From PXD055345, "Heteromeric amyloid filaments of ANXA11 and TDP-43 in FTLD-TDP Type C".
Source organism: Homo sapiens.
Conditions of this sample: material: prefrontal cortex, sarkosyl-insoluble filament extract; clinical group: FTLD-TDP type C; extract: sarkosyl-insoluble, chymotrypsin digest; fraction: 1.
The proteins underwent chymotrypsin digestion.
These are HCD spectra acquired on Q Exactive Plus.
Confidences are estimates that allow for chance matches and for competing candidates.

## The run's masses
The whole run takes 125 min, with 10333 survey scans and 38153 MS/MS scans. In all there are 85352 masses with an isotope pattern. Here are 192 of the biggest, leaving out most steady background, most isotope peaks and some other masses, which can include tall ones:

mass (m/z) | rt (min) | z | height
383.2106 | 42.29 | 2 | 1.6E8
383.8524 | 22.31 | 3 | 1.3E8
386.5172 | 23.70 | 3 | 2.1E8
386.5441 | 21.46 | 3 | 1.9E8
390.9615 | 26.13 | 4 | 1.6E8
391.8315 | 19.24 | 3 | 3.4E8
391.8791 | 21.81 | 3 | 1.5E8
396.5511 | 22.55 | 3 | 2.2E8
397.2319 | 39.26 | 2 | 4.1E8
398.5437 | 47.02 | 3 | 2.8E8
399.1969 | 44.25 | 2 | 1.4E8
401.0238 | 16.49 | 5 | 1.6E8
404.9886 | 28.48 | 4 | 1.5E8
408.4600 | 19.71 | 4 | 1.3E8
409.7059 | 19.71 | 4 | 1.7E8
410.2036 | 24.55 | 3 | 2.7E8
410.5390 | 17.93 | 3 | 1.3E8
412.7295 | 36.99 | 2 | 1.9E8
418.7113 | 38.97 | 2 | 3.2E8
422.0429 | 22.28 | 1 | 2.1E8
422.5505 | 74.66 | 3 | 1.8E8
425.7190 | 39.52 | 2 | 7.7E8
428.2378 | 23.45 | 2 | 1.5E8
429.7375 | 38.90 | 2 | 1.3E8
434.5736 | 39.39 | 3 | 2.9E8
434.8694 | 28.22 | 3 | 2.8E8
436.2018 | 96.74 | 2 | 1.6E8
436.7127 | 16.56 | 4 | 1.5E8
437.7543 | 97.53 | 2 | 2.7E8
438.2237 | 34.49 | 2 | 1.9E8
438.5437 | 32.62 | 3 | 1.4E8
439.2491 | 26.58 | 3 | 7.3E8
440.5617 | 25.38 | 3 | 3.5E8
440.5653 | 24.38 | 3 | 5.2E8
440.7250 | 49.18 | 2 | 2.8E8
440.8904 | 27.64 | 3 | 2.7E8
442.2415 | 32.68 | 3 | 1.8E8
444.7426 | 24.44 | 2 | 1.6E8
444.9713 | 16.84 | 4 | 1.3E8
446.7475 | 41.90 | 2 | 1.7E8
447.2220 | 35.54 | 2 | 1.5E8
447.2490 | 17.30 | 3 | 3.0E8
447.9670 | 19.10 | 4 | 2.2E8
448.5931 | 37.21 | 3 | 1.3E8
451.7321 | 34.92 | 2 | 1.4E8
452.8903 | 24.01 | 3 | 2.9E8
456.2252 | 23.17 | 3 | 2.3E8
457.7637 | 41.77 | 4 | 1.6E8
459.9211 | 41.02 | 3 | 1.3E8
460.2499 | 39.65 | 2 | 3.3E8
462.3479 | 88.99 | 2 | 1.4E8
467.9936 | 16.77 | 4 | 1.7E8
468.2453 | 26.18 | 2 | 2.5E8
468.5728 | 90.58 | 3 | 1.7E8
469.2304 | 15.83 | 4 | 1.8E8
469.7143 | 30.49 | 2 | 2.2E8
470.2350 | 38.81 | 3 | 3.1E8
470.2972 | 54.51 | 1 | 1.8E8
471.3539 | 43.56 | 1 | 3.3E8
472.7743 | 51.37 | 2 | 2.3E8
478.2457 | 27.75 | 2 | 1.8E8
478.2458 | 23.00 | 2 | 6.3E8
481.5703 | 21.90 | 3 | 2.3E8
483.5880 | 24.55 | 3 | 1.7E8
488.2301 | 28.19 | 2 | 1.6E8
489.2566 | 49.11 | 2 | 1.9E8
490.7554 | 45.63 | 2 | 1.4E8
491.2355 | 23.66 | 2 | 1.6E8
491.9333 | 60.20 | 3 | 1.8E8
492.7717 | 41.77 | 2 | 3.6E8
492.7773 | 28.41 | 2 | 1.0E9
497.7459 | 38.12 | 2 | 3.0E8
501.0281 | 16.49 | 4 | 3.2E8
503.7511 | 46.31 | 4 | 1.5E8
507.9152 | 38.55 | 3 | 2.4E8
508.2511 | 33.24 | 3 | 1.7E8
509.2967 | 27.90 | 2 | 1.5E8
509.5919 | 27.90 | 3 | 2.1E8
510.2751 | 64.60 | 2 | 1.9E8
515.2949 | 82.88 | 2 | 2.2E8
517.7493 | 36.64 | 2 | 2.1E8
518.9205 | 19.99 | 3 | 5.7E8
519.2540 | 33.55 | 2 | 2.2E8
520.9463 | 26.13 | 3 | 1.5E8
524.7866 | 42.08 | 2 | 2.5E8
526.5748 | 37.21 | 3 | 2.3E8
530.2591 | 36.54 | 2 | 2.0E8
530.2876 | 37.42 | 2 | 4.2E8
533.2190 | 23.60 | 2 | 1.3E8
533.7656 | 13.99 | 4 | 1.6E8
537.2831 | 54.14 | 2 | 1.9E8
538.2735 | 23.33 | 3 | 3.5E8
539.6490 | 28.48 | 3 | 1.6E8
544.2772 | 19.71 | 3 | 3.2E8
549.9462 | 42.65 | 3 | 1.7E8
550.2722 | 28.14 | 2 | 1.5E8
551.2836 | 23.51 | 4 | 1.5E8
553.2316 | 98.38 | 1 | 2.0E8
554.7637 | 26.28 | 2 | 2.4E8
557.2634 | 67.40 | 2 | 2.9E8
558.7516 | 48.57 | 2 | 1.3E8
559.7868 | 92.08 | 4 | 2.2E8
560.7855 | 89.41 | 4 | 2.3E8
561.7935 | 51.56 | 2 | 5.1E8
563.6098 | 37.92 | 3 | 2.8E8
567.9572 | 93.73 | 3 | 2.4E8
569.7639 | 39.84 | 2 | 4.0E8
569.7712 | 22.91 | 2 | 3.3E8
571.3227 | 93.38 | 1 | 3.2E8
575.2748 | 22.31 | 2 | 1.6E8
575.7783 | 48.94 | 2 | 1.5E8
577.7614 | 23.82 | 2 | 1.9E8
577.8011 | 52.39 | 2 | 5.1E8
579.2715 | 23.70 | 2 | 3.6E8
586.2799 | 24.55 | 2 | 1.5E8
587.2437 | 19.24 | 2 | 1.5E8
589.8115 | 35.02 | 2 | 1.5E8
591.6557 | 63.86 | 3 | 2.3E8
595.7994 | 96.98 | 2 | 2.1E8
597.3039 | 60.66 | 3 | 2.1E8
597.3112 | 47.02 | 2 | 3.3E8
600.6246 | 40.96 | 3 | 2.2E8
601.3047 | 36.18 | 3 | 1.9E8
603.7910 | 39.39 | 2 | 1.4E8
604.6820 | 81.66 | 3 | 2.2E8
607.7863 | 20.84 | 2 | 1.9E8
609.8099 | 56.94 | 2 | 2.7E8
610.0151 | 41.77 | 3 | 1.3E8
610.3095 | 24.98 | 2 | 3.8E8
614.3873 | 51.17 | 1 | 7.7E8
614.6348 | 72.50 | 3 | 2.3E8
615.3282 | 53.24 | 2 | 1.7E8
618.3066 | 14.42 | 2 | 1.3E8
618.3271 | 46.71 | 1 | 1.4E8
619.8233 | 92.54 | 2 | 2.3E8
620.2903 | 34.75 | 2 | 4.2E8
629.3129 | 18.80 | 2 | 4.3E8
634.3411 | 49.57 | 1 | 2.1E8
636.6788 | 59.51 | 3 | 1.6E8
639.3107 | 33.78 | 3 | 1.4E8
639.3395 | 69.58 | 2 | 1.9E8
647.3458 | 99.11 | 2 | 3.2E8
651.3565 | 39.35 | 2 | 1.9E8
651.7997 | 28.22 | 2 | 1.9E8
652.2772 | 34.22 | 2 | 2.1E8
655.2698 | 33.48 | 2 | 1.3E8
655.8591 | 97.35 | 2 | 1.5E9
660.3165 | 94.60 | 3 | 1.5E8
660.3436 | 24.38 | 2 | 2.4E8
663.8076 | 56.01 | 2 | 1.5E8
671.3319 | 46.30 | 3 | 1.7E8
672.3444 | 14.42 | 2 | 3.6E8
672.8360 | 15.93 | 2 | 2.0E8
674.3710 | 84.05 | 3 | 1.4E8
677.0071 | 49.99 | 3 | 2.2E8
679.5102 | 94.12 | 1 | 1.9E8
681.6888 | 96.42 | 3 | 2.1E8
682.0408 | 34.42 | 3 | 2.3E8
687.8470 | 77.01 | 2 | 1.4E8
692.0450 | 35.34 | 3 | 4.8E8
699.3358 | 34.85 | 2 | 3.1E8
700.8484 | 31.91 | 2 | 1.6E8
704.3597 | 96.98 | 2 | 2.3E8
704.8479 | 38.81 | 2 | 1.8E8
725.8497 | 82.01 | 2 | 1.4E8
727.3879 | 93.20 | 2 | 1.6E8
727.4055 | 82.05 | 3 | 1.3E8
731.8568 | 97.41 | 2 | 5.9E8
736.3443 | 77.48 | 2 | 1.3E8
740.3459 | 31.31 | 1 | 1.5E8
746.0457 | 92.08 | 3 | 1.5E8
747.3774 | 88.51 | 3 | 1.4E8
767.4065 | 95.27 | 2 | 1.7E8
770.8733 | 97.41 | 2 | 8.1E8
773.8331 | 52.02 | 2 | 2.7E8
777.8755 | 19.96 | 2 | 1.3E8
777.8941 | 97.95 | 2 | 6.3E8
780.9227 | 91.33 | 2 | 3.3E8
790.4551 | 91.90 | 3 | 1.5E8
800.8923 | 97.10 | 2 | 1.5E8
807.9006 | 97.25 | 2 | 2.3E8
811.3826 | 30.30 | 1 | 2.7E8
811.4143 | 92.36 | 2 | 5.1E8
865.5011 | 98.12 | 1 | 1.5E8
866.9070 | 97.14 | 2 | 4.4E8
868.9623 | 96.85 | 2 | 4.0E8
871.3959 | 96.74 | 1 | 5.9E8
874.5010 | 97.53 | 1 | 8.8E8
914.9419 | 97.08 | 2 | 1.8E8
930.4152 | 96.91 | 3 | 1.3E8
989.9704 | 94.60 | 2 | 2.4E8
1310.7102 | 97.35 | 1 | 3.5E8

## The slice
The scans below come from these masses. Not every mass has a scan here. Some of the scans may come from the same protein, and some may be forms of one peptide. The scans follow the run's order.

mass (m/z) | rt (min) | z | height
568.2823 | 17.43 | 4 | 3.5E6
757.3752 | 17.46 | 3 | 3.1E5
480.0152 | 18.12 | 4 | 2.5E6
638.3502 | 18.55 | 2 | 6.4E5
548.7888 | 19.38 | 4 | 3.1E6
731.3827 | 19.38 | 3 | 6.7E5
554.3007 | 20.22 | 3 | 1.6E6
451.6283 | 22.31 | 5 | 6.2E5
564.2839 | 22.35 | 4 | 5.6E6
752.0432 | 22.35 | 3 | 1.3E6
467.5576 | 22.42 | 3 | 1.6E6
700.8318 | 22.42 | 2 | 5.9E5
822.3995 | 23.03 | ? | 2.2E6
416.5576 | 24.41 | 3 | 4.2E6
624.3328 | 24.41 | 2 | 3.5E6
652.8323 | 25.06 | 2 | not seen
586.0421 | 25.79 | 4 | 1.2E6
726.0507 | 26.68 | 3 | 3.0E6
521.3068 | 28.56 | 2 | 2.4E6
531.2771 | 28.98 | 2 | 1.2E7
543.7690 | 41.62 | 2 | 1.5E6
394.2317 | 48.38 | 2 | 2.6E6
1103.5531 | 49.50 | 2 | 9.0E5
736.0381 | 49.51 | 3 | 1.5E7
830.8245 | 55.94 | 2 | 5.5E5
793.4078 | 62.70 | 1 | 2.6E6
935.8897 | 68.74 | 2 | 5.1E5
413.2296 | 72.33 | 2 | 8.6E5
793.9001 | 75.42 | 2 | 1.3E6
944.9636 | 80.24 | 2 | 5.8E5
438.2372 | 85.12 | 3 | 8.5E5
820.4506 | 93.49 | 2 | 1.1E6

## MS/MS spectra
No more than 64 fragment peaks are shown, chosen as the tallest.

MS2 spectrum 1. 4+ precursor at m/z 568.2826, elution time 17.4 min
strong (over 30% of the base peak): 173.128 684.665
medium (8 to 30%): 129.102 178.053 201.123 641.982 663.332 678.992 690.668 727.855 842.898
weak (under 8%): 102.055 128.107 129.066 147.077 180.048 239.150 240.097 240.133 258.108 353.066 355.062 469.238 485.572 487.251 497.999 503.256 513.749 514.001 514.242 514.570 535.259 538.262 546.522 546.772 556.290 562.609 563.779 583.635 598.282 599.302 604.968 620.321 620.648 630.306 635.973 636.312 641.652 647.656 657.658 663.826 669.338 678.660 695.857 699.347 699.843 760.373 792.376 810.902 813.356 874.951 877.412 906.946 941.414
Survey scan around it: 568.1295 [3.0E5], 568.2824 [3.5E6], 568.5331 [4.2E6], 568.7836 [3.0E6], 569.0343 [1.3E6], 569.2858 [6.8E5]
Proposed peptides:
1) SIEQKTEGAEKKQQM(+15.99)AREY, probability 0.99
Ions assigned: immonium E 102.055, int GA 129.066, a2 173.128, b2 201.123, int EQ-H2O 240.097, int EQ 258.108, y12 3+ 485.572, int EQKT 487.251, y8-CH4SO 2+ 503.256, y8 2+ 535.259, y4 538.262, y18 4+ 546.522, y18 4+ isotope 546.772, precursor-H2O 4+ 563.779, y9 2+ 599.302, y15 3+ 604.968, y16 3+ 647.656, y10 2+ 663.826, y17 3+ 690.668, y12-CH4SO 2+ 695.857, y11 2+ 699.347, y11 2+ isotope 699.843, y12 2+ 727.855, y13-CH4SO 2+ 760.373, y13 2+ 792.376, y14-CH4SO 2+ 810.902, y6 813.356, y14 2+ 842.898, y15-CH4SO 2+ 874.951, y7-CH4SO 877.412, y15 2+ 906.946, y7 941.414

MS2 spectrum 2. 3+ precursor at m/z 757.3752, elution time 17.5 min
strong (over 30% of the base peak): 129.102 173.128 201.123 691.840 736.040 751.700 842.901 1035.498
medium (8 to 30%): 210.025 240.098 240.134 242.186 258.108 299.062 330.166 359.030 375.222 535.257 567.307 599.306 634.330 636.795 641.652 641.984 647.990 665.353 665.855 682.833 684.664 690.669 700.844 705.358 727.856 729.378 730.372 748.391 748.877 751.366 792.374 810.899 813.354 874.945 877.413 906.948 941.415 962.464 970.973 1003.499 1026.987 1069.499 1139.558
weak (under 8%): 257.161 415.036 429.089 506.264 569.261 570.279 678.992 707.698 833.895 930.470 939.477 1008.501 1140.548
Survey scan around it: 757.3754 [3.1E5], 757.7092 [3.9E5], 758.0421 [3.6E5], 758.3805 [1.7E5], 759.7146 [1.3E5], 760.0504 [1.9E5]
Same neutral mass as scan 1, in a different charge state and at about the same time. The peaks in common include scan 1's y7, y8 2+, y9 2+, y12 2+, y13 2+, y14 2+, y15 2+ and y17 3+.
Proposed peptides:
1) SIEQKTEGAEKKQQM(+15.99)AREY, probability 0.99
Ions assigned: a2 173.128, b2 201.123, int EQ-H2O 240.098, int QK 257.161, int EQ 258.108, b3 330.166, y8 2+ 535.257, y9-CH4SO 2+ 567.307, y9 2+ 599.306, b12 2+ 665.353, b12 2+ isotope 665.855, y17 3+ 690.669, y12 2+ 727.856, b13 2+ 729.378, precursor-CH4SO 3+ 736.040, precursor-H2O 3+ 751.366, precursor-NH3 3+ 751.700, y13 2+ 792.374, y14-CH4SO 2+ 810.899, y6 813.354, y14-H2O 2+ 833.895, y14 2+ 842.901, y15-CH4SO 2+ 874.945, y7-CH4SO 877.413, y15 2+ 906.948, y7 941.415, y16-NH3 2+ 962.464, y16 2+ 970.973, y17-CH4SO 2+ 1003.499, y17-NH3 2+ 1026.987, y17 2+ 1035.498, y8 1069.499

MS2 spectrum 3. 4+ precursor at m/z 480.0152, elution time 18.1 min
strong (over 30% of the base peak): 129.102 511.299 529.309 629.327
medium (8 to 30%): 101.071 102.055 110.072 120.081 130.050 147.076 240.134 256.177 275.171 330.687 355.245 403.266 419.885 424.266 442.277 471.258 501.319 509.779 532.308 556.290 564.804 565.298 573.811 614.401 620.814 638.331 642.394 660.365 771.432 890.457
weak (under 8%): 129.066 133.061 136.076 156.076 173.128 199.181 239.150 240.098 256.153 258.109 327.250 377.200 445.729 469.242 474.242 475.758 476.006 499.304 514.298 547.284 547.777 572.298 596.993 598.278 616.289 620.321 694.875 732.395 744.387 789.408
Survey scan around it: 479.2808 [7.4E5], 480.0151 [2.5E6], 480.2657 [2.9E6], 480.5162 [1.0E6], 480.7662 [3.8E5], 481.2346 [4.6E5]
Proposed peptides:
1) RVVSSIEQKTEGAEKKQ, probability 0.99
Ions assigned: immonium Q 101.071, immonium E 102.055, b2-NH3 2+ 120.081, y1-H2O 129.066, y1-NH3 130.050, y1 147.076, b2-NH3 239.150, int EQ-H2O 240.098, b5-H2O 2+ 256.153, b2 256.177, int EQ 258.109, y2 275.171, a3 327.250, y6 2+ 330.687, b3 355.245, y3 403.266, b4-H2O 424.266, b4 442.277, y8 2+ 445.729, precursor-NH3 4+ 475.758, precursor-NH3 4+ isotope 476.006, y9 2+ 509.779, b5-H2O 511.299, b9 2+ 514.298, b5 529.309, y4 532.308, y10-H2O 2+ 564.804, y10-NH3 2+ 565.298, y10 2+ 573.811, a6 614.401, y11-H2O 2+ 629.327, y11 2+ 638.331, b6 642.394, y6 660.365, y12 2+ 694.875, b7 771.432, y7 789.408, y8 890.457

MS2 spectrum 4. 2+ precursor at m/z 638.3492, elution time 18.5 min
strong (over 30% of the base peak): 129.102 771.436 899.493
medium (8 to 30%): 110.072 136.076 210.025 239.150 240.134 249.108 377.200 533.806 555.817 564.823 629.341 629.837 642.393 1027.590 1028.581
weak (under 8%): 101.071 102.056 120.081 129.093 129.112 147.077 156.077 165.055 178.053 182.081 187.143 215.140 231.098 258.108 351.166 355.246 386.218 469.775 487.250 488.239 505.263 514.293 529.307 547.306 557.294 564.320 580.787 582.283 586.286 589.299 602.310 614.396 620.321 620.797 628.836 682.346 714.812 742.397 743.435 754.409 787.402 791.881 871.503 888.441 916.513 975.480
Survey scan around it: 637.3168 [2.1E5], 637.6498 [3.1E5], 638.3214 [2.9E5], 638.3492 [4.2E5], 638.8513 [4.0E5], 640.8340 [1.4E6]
Compared with scan 3, this peptide measures about 641.35 Da lighter. The peaks in common include scan 3's b3, b5, b6, b7 and b9 2+. Shifted by that mass: that scan's y8 to 249.108 (y2 here).
Proposed peptides:
1) RVVSSIEQKTE, probability 0.99
Ions assigned: immonium Q 101.071, immonium E 102.056, a1 129.112, y2-H2O 231.098, b2-NH3 239.150, y2 249.108, int EQ 258.108, b3 355.246, y3 377.200, b7 2+ 386.218, y4-H2O 487.250, y4-NH3 488.239, y4 505.263, b9 2+ 514.293, b5 529.307, b10-H2O 2+ 555.817, b10 2+ 564.823, a6 614.396, precursor-H2O 2+ 629.341, precursor-NH3 2+ 629.837, b6 642.393, b7-NH3 754.409, b7 771.436, a8 871.503, b8 899.493, b9 1027.590

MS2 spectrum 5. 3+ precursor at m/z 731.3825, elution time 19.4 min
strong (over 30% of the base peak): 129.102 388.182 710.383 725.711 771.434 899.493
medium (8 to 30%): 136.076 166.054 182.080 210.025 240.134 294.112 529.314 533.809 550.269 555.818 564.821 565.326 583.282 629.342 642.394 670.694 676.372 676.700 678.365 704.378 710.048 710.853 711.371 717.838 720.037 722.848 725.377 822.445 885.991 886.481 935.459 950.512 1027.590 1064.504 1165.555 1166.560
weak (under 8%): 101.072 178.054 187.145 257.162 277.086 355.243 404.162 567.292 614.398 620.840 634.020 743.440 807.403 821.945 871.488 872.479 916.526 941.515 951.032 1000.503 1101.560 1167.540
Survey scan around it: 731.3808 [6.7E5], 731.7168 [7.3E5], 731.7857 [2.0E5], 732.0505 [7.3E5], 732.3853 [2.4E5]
Relative to scan 3, this peptide measures about 275.09 Da heavier. Recurring here: scan 3's b3, b5, b6 and b7. Shifted by that mass: scan 3's y2 to 550.269 (y4 here), y3 to 678.365 (y5 here), y4 to 807.403 (y6 here), y6 to 935.459 (y8 here), y7 to 1064.504 (y9 here).
Proposed peptides:
1) RVVSSIEQKTEGAEKKQQM(+15.99), probability 0.99
Ions assigned: immonium Q 101.072, y1 166.054, y2-NH3 277.086, y2 294.112, b3 355.243, y3-H2O 404.162, b5 529.314, y4 550.269, b10-H2O 2+ 555.818, b10 2+ 564.821, b10 2+ isotope 565.326, y10 2+ 583.282, a6 614.398, b11-NH3 2+ 620.840, b11 2+ 629.342, b6 642.394, y5 678.365, precursor-CH4SO 3+ 710.048, precursor-H2O 3+ 725.377, precursor-NH3 3+ 725.711, a7 743.440, b7 771.434, y6 807.403, b15 2+ 821.945, b15 2+ isotope 822.445, b16 2+ 885.991, b8 899.493, y8 935.459, b17-NH3 2+ 941.515, y9-CH4SO 1000.503, b9 1027.590, y9 1064.504, y10-CH4SO 1101.560, y10 1165.555, y10 isotope 1166.560

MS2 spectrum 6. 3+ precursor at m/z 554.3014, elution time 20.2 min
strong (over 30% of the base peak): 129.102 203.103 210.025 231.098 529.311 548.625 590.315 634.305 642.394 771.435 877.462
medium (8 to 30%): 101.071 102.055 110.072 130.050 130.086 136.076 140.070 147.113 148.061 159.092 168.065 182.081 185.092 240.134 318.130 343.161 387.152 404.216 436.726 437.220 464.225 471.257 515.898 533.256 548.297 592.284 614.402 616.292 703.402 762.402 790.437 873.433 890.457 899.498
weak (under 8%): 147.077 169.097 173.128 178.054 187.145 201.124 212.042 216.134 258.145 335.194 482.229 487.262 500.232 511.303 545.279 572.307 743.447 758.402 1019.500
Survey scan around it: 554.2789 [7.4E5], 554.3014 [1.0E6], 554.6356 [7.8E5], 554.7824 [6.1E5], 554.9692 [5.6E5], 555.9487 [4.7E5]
Against scan 3, the neutral mass is about 256.15 Da lighter. The peaks in common include that scan's b5, b6 and b7. Moved by the same mass: scan 3's y3 to 147.113 (y1 here), y6 to 404.216 (y4 here), y7 to 533.256 (y5 here), y8 to 634.305 (y6 here).
Proposed peptides:
1) RVVSSIEQKTEGAEK, probability 0.99
Ions assigned: immonium Q 101.071, immonium E 102.055, y1-H2O 129.102, y1-NH3 130.086, y1 147.113, y2-H2O 258.145, int EGAE 387.152, y4 404.216, y8-H2O 2+ 436.726, y8-NH3 2+ 437.220, b5-H2O 511.303, b5 529.311, y5 533.256, precursor-H2O 3+ 548.297, precursor-NH3 3+ 548.625, a6 614.402, y6-H2O 616.292, y6 634.305, b6 642.394, y7 762.402, b7 771.435, y8-NH3 873.433, y8 890.457, b8 899.498, y9 1019.500

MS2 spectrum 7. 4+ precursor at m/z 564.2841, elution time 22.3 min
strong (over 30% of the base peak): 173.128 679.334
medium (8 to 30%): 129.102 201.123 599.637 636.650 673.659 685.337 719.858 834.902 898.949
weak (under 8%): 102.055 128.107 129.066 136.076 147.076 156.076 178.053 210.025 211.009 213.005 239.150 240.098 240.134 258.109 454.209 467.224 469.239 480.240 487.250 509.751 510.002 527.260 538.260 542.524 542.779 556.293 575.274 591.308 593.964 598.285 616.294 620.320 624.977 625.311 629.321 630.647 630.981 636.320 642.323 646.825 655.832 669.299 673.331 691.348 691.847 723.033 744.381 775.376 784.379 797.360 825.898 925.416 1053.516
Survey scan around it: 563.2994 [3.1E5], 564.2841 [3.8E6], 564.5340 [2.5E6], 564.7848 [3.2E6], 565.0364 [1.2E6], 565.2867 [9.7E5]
Relative to scan 1, this peptide measures about 15.99 Da lighter. The peaks in common include that scan's b2 and y4. Shifted by that mass, divided by the ion's charge: that scan's y6 to 797.360, y7 to 925.416, y8 2+ to 527.260, y9 2+ to 591.308, y10 2+ to 655.832.
Proposed peptides:
1) SIEQKTEGAEKKQQMAREY, probability 0.99
Ions assigned: immonium E 102.055, int GA 129.066, immonium Y 136.076, a2 173.128, b2 201.123, int EQ-H2O 240.098, int EQ 258.109, y7-H2O 2+ 454.209, y3 467.224, y12 3+ 480.240, int EQKT 487.250, y8 2+ 527.260, y4 538.260, y18 4+ 542.524, y18 4+ isotope 542.779, y9 2+ 591.308, y15 3+ 599.637, y16 3+ 642.323, y10-H2O 2+ 646.825, y10 2+ 655.832, y5 669.299, y17 3+ 685.337, y11 2+ 691.348, y11 2+ isotope 691.847, y12 2+ 719.858, y18 3+ 723.033, y13-H2O 2+ 775.376, y13 2+ 784.379, y6 797.360, y14-H2O 2+ 825.898, y14 2+ 834.902, y15 2+ 898.949, y7 925.416, y8 1053.516

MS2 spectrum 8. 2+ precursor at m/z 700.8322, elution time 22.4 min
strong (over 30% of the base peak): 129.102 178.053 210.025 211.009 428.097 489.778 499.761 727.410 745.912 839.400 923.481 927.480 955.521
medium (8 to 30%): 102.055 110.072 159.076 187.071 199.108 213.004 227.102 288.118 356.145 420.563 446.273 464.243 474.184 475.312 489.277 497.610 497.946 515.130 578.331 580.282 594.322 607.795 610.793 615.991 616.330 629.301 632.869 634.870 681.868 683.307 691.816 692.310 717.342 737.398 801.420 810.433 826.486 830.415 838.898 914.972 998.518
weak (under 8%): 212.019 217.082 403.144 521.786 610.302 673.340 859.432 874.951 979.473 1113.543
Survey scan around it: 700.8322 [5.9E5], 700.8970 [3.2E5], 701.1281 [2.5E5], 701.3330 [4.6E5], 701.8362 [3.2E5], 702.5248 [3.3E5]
Proposed peptides:
1) GETDAPIHRQNY, probability 0.99
Ions assigned: immonium E 102.055, immonium H 110.072, a2 159.076, b2 187.071, b3 288.118, b4 403.144, y7 2+ 464.243, b5 474.184, y8 2+ 499.761, y4 580.282, y10 2+ 607.795, b11 2+ 610.302, precursor-H2O 2+ 691.816, precursor-NH3 2+ 692.310, y5 717.342, y6 830.415, y7 927.480, y8 998.518, y9 1113.543

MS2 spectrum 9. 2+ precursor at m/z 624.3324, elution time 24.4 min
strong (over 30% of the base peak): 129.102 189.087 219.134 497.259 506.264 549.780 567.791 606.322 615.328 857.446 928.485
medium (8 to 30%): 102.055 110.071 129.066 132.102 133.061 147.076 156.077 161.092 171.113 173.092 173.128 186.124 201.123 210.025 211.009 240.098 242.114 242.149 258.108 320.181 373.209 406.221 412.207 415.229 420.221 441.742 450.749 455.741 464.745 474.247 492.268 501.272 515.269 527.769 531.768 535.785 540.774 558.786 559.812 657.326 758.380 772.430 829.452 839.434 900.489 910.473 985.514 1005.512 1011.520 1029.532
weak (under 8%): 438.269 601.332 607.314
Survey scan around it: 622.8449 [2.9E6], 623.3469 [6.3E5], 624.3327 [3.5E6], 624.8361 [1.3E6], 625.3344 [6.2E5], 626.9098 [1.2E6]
Proposed peptides:
1) EQDRKTVATSL, probability 0.99
Ions assigned: a1 102.055, y1 132.102, int TS-CO 161.092, int VA 171.113, int AT 173.092, int TS 189.087, y2-H2O 201.123, y2 219.134, b2-H2O 240.098, b2 258.108, y3 320.181, y4-H2O 373.209, b7-H2O 2+ 420.221, y8 2+ 438.269, b8-H2O 2+ 455.741, b8 2+ 464.745, b9-H2O 2+ 506.264, b9 2+ 515.269, b10-H2O 2+ 549.780, b10 2+ 558.786, y10 2+ 559.812, precursor-H2O 2+ 615.328, b5 657.326, b6 758.380, a7 829.452, b7-H2O 839.434, b7 857.446, a8 900.489, b8-H2O 910.473, b8 928.485, b9-H2O 1011.520, b9 1029.532

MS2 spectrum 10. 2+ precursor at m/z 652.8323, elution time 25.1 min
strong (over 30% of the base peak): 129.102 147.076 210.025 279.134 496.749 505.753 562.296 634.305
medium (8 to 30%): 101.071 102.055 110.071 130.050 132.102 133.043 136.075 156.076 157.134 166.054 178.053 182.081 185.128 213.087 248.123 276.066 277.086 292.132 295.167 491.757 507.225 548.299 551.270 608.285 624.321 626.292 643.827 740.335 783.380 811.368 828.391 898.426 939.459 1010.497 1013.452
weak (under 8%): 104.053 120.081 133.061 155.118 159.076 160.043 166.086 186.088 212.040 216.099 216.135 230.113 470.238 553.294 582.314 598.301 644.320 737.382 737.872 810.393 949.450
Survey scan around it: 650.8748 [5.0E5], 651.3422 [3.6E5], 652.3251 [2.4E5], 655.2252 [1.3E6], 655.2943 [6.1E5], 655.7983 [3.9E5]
Proposed peptides:
1) ERQPDNAKALY, probability 0.99
Ions assigned: immonium Q 101.071, a1 102.055, immonium Y 136.075, y1 182.081, y2 295.167, b8 2+ 470.238, b9-H2O 2+ 496.749, b9 2+ 505.753, y5-NH3 548.299, b10-H2O 2+ 553.294, b10 2+ 562.296, b5-H2O 608.285, b5 626.292, precursor-H2O 2+ 643.827, precursor-NH3 2+ 644.320, b6 740.335, a7 783.380, b7 811.368, b8 939.459, b9 1010.497

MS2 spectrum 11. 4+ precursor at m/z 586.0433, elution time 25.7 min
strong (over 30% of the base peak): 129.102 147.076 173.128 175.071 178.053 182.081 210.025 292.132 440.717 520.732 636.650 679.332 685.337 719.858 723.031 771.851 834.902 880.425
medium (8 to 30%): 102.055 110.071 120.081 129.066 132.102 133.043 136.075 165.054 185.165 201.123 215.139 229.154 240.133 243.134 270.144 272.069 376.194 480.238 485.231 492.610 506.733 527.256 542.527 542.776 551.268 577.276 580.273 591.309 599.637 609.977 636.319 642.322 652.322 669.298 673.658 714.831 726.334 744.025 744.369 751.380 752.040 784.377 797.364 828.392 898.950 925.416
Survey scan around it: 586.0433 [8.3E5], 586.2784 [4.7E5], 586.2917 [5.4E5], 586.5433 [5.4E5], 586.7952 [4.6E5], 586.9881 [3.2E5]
Against scan 7, this peptide measures about 87.04 Da heavier. The peaks in common include that scan's y13 2+, y14 2+, y15 2+, y15 3+, y16 3+, y17 3+, y18 3+ and y18 4+.
Proposed peptides:
1) SSIEQKTEGAEKKQQMAREY, probability 0.99
Ions assigned: immonium E 102.055, immonium Y 136.075, a2 147.076, b2 175.071, y1 182.081, b3-H2O 270.144, y12 3+ 480.238, y8 2+ 527.256, y18 4+ 542.527, y18 4+ isotope 542.776, y9 2+ 591.309, y15 3+ 599.637, y16 3+ 642.322, y5 669.298, y17 3+ 685.337, y12 2+ 719.858, y18 3+ 723.031, y19 3+ 752.040, y13 2+ 784.377, y6 797.364, y14 2+ 834.902, y15 2+ 898.950, y7 925.416

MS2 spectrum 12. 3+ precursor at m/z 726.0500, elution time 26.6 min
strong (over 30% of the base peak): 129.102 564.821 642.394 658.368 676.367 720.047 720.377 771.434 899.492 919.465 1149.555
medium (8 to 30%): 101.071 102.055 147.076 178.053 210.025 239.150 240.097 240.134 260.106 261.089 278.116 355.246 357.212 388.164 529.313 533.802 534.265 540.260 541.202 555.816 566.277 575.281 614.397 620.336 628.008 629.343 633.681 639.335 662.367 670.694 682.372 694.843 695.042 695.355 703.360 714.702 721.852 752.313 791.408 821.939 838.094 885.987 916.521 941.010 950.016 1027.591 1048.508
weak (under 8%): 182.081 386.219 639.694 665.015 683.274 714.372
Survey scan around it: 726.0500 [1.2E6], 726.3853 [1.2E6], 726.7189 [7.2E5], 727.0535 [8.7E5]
Compared with scan 5, the neutral mass is about 16.00 Da lighter. Recurring here: scan 5's b6, b7, b8, b9, b10 2+, b11 2+, b15 2+ and b16 2+. Moved by the same mass: scan 5's y2 to 278.116, y4 to 534.265, y5 to 662.367, y6 to 791.408, y8 to 919.465.
Proposed peptides:
1) RVVSSIEQKTEGAEKKQQM, probability 0.99
Ions assigned: immonium Q 101.071, immonium E 102.055, b2-NH3 239.150, y2-H2O 260.106, y2-NH3 261.089, y2 278.116, b3 355.246, b7 2+ 386.219, y3-H2O 388.164, b5 529.313, y4 534.265, b10-H2O 2+ 555.816, b10 2+ 564.821, y10-H2O 2+ 566.277, y10 2+ 575.281, a6 614.397, b11-H2O 2+ 620.336, b11 2+ 629.343, y11 2+ 639.335, b6 642.394, y5 662.367, y12-NH3 2+ 694.843, y12 2+ 703.360, precursor-H2O 3+ 720.047, precursor-NH3 3+ 720.377, b7 771.434, y6 791.408, b15 2+ 821.939, b16 2+ 885.987, b8 899.492, y8 919.465, b17-H2O 2+ 941.010, b17 2+ 950.016, b9 1027.591, y9 1048.508, y10 1149.555

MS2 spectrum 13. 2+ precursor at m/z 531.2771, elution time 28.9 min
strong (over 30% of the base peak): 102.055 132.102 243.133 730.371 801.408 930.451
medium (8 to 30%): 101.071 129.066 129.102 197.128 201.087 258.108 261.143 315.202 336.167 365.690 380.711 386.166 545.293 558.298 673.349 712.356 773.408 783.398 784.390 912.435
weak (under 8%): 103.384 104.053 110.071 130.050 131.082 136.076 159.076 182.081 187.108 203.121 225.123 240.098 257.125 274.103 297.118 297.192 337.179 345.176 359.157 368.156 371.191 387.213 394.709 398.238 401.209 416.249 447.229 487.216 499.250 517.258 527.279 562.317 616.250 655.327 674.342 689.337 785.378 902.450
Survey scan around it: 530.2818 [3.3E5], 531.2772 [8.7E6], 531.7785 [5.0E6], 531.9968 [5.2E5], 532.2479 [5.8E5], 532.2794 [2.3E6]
Proposed peptides:
1) KSVTEQGAEL, probability 0.99
Ions assigned: immonium Q 101.071, immonium E 102.055, int GA 129.066, y1 132.102, int SV 187.108, int AE 201.087, int EQ-H2O 240.098, y2-H2O 243.133, int QGA 257.125, int EQ 258.108, y2 261.143, b3-H2O 297.192, b3 315.202, b6 2+ 337.179, int TEQ 359.157, b7 2+ 365.690, y4-H2O 371.191, int EQGA 386.166, b4-H2O 398.238, b8 2+ 401.209, b4 416.249, y5-H2O 499.250, y5 517.258, b5-H2O 527.279, b5 545.293, b6 673.349, b7-H2O 712.356, b7 730.371, a8 773.408, b8-H2O 783.398, b8 801.408, a9 902.450, b9-H2O 912.435, b9 930.451

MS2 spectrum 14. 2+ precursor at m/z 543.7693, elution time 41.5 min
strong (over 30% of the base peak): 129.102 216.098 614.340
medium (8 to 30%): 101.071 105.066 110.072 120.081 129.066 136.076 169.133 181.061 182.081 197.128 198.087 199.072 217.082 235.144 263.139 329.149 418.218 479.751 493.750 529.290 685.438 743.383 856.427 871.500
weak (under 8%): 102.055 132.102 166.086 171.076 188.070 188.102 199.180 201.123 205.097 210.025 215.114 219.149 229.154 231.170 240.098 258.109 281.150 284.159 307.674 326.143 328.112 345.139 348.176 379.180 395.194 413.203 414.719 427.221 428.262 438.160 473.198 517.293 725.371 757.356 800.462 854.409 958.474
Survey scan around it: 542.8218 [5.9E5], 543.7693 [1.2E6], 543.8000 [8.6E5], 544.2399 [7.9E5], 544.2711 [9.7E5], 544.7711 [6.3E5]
Proposed peptides:
1) GASQEPVGRW, probability 0.99
Ions assigned: a2 101.071, immonium E 102.055, b2 129.066, int PV-CO 169.133, a3 188.102, int PV 197.128, b3-H2O 198.087, y1 205.097, b3 216.098, int QE-H2O 240.098, int QE 258.109, y5 2+ 307.674, b4-H2O 326.143, int SQE 345.139, y3 418.218, y7-H2O 2+ 427.221, b5 473.198, y4 517.293, y5 614.340, y6-H2O 725.371, y6 743.383, y7-NH3 854.409, y8 958.474
Another precursor seems to contribute: SQADARQVVL, charge 2, m/z 543.80; its peaks: y1 132.102, y2 231.170, y6 685.438, b7 757.356, y7 800.462, b8 856.427, y8 871.500

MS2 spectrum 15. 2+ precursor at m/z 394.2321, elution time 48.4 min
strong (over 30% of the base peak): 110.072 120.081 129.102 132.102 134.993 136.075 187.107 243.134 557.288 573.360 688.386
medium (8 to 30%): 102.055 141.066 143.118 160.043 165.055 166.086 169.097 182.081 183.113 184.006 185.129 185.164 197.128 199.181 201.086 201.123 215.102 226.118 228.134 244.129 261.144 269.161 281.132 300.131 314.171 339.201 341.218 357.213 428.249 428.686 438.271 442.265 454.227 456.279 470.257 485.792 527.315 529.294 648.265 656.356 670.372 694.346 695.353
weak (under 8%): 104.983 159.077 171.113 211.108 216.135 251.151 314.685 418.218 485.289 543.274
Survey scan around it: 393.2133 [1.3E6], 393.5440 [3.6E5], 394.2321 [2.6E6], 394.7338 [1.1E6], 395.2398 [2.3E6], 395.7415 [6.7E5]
Proposed peptides:
1) VDKLAEL, probability 0.90
Ions assigned: immonium E 102.055, y1 132.102, a2 187.107, b2 215.102, y2-H2O 243.134, y2 261.144, y3-H2O 314.171, int DKL 357.213, int DKLA 428.249, b4-H2O 438.271, int KLAE 442.265, b4 456.279, b5 527.315, y5 573.360, b6 656.356, y6-H2O 670.372, y6 688.386

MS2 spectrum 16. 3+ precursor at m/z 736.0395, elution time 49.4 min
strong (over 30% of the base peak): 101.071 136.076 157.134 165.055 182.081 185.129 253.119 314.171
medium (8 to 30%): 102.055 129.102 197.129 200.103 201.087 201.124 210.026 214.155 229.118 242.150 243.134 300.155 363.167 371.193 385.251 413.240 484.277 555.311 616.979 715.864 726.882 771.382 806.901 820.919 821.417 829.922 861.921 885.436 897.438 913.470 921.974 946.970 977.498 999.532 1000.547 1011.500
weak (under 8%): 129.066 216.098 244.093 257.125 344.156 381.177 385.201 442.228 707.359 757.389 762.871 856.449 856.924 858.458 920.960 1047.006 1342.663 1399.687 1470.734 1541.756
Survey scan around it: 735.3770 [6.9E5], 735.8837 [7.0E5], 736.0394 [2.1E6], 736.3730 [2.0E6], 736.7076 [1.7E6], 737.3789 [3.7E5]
Proposed peptides:
1) LAEVAAGDDKKGIVDQSQQAY, probability 0.90
Ions assigned: immonium Q 101.071, immonium E 102.055, int AG 129.066, immonium Y 136.076, a2 157.134, y1 182.081, b2 185.129, int QA 200.103, int AE 201.087, int EV-CO 201.124, int QS 216.098, int EV 229.118, int VAA 242.150, int DQ 244.093, y2 253.119, int QQ 257.125, int AEV 300.155, b3 314.171, int QSQ 344.156, y3-H2O 363.167, int AEVA 371.193, y3 381.177, b4 413.240, b5 484.277, b6 555.311, y16 2+ 861.921, y17 2+ 897.438, b18 2+ 913.470, y18 2+ 946.970, b19 2+ 977.498, y19 2+ 1011.500, y20 2+ 1047.006

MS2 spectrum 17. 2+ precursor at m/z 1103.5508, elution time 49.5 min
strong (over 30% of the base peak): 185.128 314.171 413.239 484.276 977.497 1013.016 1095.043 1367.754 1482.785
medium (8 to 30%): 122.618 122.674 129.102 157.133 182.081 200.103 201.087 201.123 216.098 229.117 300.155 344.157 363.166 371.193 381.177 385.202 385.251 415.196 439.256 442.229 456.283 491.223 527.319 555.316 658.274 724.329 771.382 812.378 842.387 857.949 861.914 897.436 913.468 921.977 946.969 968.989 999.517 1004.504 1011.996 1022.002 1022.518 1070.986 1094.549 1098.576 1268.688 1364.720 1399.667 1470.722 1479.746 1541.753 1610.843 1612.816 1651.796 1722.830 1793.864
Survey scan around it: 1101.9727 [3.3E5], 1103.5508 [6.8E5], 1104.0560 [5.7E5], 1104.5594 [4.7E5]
Same neutral mass as scan 16, in a different charge state and at about the same time. Recurring here: scan 16's b6, b18 2+, b19 2+, y1, y3, y16 2+, y17 2+ and y18 2+.
Proposed peptides:
1) LAEVAAGDDKKGIVDQSQQAY, probability 0.99
Ions assigned: a2 157.133, y1 182.081, b2 185.128, int QA 200.103, int AE 201.087, int EV-CO 201.123, int QS 216.098, int EV 229.117, int AEV 300.155, b3 314.171, int QSQ 344.157, y3-H2O 363.166, int AEVA 371.193, y3 381.177, b4 413.239, int SQQA 415.196, a5 456.283, b5 484.276, y4-H2O 491.223, a6 527.319, b6 555.316, y6 724.329, b9 842.387, y16 2+ 861.914, y17 2+ 897.436, b18 2+ 913.468, y18 2+ 946.969, b19-NH3 2+ 968.989, b19 2+ 977.497, b20-NH3 2+ 1004.504, b20 2+ 1013.016, precursor-H2O 2+ 1094.549, precursor-NH3 2+ 1095.043, b11 1098.576, b13 1268.688, y12 1364.720, b14 1367.754, y13 1479.746, b15 1482.785, b16 1610.843, y15 1651.796, y16 1722.830, y17 1793.864

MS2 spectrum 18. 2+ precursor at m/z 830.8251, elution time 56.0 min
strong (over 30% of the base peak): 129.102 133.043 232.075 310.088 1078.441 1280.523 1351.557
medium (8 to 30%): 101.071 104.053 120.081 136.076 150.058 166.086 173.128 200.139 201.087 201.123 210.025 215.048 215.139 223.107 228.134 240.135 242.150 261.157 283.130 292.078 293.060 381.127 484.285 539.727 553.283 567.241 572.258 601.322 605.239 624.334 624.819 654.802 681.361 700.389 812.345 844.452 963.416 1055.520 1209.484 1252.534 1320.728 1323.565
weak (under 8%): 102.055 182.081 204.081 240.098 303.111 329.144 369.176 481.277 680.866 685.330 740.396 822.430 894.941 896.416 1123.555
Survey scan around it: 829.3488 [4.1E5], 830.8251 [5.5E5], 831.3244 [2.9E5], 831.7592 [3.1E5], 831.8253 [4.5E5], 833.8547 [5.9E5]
Proposed peptides:
1) AEQAERYDDMAAC(+57.02)M, probability 0.99
Ions assigned: immonium Q 101.071, immonium E 102.055, immonium M 104.053, immonium C(cam) 133.043, immonium Y 136.076, y1 150.058, b2 201.087, y2-H2O 292.078, int AAC(+57.02) 303.111, y2 310.088, b3 329.144, y3 381.127, b9 2+ 539.727, b10 2+ 605.239, b6 685.330, b8 963.416, b9 1078.441, b10 1209.484, a11 1252.534, b11 1280.523, a12 1323.565, b12 1351.557

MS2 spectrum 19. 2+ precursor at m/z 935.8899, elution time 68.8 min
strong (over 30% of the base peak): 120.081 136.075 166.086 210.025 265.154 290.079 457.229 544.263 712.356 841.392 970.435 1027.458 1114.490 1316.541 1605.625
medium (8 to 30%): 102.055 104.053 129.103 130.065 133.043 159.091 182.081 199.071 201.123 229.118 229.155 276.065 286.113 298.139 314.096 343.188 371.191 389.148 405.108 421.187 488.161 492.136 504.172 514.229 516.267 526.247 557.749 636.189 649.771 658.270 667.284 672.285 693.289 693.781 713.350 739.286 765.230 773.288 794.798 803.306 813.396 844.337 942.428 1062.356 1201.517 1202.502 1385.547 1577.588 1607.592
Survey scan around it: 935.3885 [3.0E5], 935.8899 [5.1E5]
Proposed peptides:
1) RWNSPAEEGSSDC(+57.02)EVF picked at isotope +1, probability 0.99
Ions assigned: immonium E 102.055, immonium F 120.081, immonium C(cam) 133.043, immonium W 159.091, y1 166.086, int EV-CO 201.123, int EV 229.118, y2 265.154, int DC(+57.02) 276.065, int C(+57.02)E 290.079, int PAE 298.139, b2 343.188, int C(+57.02)EV 389.148, int DC(+57.02)E 405.108, b3 457.229, int SDC(+57.02)E 492.136, int DC(+57.02)EV 504.172, b9 2+ 514.229, a4 516.267, b4-H2O 526.247, b4 544.263, b10 2+ 557.749, b12-H2O 2+ 649.771, b6 712.356, b14-NH3 2+ 794.798, b14 2+ 803.306, a7 813.396, b7 841.392, b15-NH3 2+ 844.337, b8 970.435, b9 1027.458, b10 1114.490, b11 1201.517, b12 1316.541, b14 1605.625

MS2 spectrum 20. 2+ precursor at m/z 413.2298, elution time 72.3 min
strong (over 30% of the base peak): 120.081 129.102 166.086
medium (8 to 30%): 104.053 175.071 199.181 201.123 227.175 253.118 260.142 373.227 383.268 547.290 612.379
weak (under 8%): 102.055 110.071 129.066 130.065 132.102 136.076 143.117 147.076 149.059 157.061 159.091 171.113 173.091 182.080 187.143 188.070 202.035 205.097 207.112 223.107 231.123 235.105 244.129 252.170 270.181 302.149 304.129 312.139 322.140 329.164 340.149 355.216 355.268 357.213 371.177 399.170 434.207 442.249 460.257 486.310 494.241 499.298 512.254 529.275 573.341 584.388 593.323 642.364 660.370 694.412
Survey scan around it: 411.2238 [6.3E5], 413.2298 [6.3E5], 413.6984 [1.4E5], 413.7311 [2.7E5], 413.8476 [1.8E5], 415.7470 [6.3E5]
Proposed peptides:
1) MKIISSF, probability 0.99
Ions assigned: immonium M 104.053, immonium F 120.081, int SS-CO 147.076, int SS-H2O 157.061, y1 166.086, int SS 175.071, int II-CO 199.181, int IS 201.123, int II 227.175, y2-H2O 235.105, y2 253.118, b2 260.142, y3-H2O 322.140, y3 340.149, b3-H2O 355.216, int KII 355.268, b3 373.227, b4 486.310, b5 573.341, b6-H2O 642.364, b6 660.370, y6 694.412

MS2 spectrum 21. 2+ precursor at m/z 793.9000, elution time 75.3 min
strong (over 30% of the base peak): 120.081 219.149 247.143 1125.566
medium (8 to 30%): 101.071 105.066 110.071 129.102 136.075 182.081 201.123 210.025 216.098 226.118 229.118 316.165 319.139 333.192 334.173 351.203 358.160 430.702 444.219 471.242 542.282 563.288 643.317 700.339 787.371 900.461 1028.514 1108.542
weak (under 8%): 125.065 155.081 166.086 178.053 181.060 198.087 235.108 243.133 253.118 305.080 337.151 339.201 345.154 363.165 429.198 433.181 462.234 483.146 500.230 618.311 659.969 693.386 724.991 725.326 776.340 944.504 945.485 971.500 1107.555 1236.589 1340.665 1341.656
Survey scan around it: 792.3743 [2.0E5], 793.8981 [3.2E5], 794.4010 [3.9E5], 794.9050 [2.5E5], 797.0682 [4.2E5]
Proposed peptides:
1) VFSQPGALSGPINHY, probability 0.99
Ions assigned: immonium Q 101.071, immonium H 110.071, immonium F 120.081, immonium Y 136.075, int PG 155.081, y1 182.081, int SQ-H2O 198.087, int LS 201.123, int SQ 216.098, a2 219.149, int QP 226.118, int FS 235.108, b2 247.143, b3-H2O 316.165, y2 319.139, b3 334.173, int PGAL 339.201, int FSQ-H2O 345.154, int FSQ 363.165, y3 433.181, b4-H2O 444.219, b4 462.234, y11 2+ 563.288, y12-H2O 2+ 618.311, y5 643.317, y6 700.339, y7 787.371, y8 900.461, y9 971.500, y10 1028.514, y11-H2O 1107.555, y11-NH3 1108.542, y11 1125.566, y12-NH3 1236.589, y13 1340.665

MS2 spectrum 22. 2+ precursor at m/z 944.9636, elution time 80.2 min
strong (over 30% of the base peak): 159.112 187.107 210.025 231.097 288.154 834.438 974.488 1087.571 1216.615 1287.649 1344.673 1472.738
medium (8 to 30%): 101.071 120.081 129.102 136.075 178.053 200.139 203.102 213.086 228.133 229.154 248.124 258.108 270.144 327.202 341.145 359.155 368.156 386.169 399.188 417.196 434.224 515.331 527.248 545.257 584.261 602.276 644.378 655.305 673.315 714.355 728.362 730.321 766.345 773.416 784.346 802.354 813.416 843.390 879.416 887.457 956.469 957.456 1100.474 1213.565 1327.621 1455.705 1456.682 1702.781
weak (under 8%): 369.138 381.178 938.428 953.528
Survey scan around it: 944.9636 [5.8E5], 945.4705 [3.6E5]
Proposed peptides:
1) SVTEQGAELSNEERNLL, probability 0.99
Ions assigned: immonium Q 101.071, a2 159.112, b2 187.107, int NL-CO 200.139, int TE-CO 203.102, int TE-H2O 213.086, int NL 228.133, int TE 231.097, int EQ 258.108, b3-H2O 270.144, b3 288.154, int TEQ-H2O 341.145, int TEQ 359.155, int EQGA 386.169, b4-H2O 399.188, b4 417.196, y4 515.331, b5-H2O 527.248, b5 545.257, b6-H2O 584.261, b6 602.276, y5 644.378, b7-H2O 655.305, b7 673.315, y13-NH3 2+ 728.362, y6 773.416, b8-H2O 784.346, b8 802.354, b16 2+ 879.416, y7 887.457, y8-H2O 956.469, y8-NH3 957.456, y8 974.488, y9 1087.571, y10 1216.615, y11 1287.649, y12 1344.673, y13-NH3 1455.705, y13 1472.738

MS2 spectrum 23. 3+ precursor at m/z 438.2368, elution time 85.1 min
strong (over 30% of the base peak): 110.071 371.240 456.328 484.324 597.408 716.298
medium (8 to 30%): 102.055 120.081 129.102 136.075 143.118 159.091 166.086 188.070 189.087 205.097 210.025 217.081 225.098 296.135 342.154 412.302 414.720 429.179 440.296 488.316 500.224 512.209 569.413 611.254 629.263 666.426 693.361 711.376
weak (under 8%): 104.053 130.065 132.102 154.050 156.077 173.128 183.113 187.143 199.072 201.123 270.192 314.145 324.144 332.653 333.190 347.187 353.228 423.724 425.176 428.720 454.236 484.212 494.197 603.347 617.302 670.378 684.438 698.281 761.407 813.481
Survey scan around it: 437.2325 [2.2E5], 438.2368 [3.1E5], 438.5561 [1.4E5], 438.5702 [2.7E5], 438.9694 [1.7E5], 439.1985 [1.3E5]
Proposed peptides:
1) RLTILSEASHW, probability 0.99
Ions assigned: immonium E 102.055, immonium H 110.071, immonium W 159.091, int LS-CO 173.128, int LS-H2O 183.113, int SE-CO 189.087, int SE-H2O 199.072, int LS 201.123, y1 205.097, int SE 217.081, int SH 225.098, b2 270.192, int ASH 296.135, y2-H2O 324.144, y2 342.154, b3-H2O 353.228, b3 371.240, int EASH 425.176, a4 456.328, b4 484.324, y4 500.224, a5 569.413, b5 597.408, y5-H2O 611.254, y5 629.263, b6-H2O 666.426, b6 684.438, y6-H2O 698.281, y6 716.298, b7 813.481

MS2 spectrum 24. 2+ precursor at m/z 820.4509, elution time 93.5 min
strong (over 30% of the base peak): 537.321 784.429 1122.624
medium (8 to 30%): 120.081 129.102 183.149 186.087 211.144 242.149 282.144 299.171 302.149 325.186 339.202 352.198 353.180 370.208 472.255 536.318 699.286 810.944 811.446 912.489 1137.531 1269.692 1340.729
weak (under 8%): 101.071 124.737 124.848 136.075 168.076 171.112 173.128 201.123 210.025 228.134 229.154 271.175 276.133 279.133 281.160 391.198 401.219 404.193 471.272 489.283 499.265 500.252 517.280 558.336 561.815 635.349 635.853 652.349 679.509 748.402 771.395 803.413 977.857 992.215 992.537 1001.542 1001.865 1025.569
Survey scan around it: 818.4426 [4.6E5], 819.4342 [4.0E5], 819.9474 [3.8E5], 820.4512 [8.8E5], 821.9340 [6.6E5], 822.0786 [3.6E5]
Proposed peptides:
1) QGLAFPLQPEAQRAL picked at isotope +1, probability 0.99
Ions assigned: a1 101.071, immonium F 120.081, b2-H2O 168.076, int GL 171.112, int PL-CO 183.149, b2 186.087, int PL 211.144, int LQ 242.149, a3 271.175, b3-H2O 281.160, b3-NH3 282.144, b3 299.171, int PLQ 339.202, b4-H2O 352.198, b4-NH3 353.180, b4 370.208, a5 489.283, b5-H2O 499.265, b5-NH3 500.252, b5 517.280, y5 558.336, y10 2+ 561.815, y11 2+ 635.349, y11 2+ isotope 635.853, y7 784.429, precursor-H2O 2+ 810.944, precursor-H2O 2+ isotope 811.446, y8 912.489, y9 1025.569, y10 1122.624, y11 1269.692, y12 1340.729

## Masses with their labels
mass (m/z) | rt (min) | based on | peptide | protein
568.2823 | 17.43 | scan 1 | SIEQKTEGAEKKQQM(+15.99)AREY | YWHAZ
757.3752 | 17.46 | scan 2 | SIEQKTEGAEKKQQM(+15.99)AREY | YWHAZ
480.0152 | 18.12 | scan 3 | RVVSSIEQKTEGAEKKQ | YWHAZ
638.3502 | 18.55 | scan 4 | RVVSSIEQKTE | YWHAZ
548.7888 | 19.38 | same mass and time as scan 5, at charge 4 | RVVSSIEQKTEGAEKKQQM(+15.99) | YWHAZ
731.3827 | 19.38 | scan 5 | RVVSSIEQKTEGAEKKQQM(+15.99) | YWHAZ
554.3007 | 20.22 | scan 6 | RVVSSIEQKTEGAEK | YWHAZ
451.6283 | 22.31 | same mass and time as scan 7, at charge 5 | SIEQKTEGAEKKQQMAREY | YWHAZ
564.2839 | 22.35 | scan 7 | SIEQKTEGAEKKQQMAREY | YWHAZ
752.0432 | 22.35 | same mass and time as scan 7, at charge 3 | SIEQKTEGAEKKQQMAREY | YWHAZ
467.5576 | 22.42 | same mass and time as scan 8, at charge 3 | GETDAPIHRQNY | EPHX4
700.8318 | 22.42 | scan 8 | GETDAPIHRQNY | EPHX4
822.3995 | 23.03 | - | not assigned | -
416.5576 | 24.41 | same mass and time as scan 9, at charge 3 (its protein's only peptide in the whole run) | EQDRKTVATSL | AGPAT4 (rests on one peptide)
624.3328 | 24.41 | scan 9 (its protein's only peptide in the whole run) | EQDRKTVATSL | AGPAT4 (rests on one peptide)
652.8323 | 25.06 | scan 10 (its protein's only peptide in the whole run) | ERQPDNAKALY | TTC9C (rests on one peptide)
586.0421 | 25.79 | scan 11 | SSIEQKTEGAEKKQQMAREY | YWHAZ
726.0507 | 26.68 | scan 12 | RVVSSIEQKTEGAEKKQQM | YWHAZ
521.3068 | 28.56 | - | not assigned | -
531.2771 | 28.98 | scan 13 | KSVTEQGAEL | YWHAZ
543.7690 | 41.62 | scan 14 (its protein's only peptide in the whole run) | GASQEPVGRW | TWF2 (rests on one peptide)
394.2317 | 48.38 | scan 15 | VDKLAEL | HSPA4
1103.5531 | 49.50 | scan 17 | LAEVAAGDDKKGIVDQSQQAY | YWHAZ
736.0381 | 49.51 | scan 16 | LAEVAAGDDKKGIVDQSQQAY | YWHAZ
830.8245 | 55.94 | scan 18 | AEQAERYDDMAAC(+57.02)M | YWHAZ
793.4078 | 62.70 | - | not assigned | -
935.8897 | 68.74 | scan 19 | RWNSPAEEGSSDC(+57.02)EVF picked at isotope +1 | HSPA4
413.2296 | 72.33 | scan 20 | MKIISSF | HSPA4
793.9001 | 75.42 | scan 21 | VFSQPGALSGPINHY | EPHX4
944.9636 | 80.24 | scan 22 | SVTEQGAELSNEERNLL | YWHAZ
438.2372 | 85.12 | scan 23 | RLTILSEASHW | EPHX4
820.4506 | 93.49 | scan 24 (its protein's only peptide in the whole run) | QGLAFPLQPEAQRAL picked at isotope +1 | TWF2 (rests on one peptide)

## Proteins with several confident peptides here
- Scans 1, 2, 3, 4, 5, 6, 7, 11, 12, 13, 16, 17, 18 and 22: 10 peptides of 14-3-3 protein zeta/delta (YWHAZ, P63104). These scans cover residues 13-44, 60-82 and 129-149 of its 245 residues.
- Scans 8, 21 and 23: 3 peptides of Epoxide hydrolase 4 (EPHX4, Q8IUS5). These scans cover residues 131-142, 267-281 and 327-337 of its 362 residues.
- Scans 14 and 24: 2 peptides of Twinfilin-2 (TWF2, Q6IBS0). These scans cover residues 40-49 and 176-190 of its 349 residues.
- Scans 15, 19 and 20: 3 peptides of Heat shock 70 kDa protein 4 (HSPA4, P34932). These scans cover residues 405-420, 672-678 and 710-716 of its 840 residues.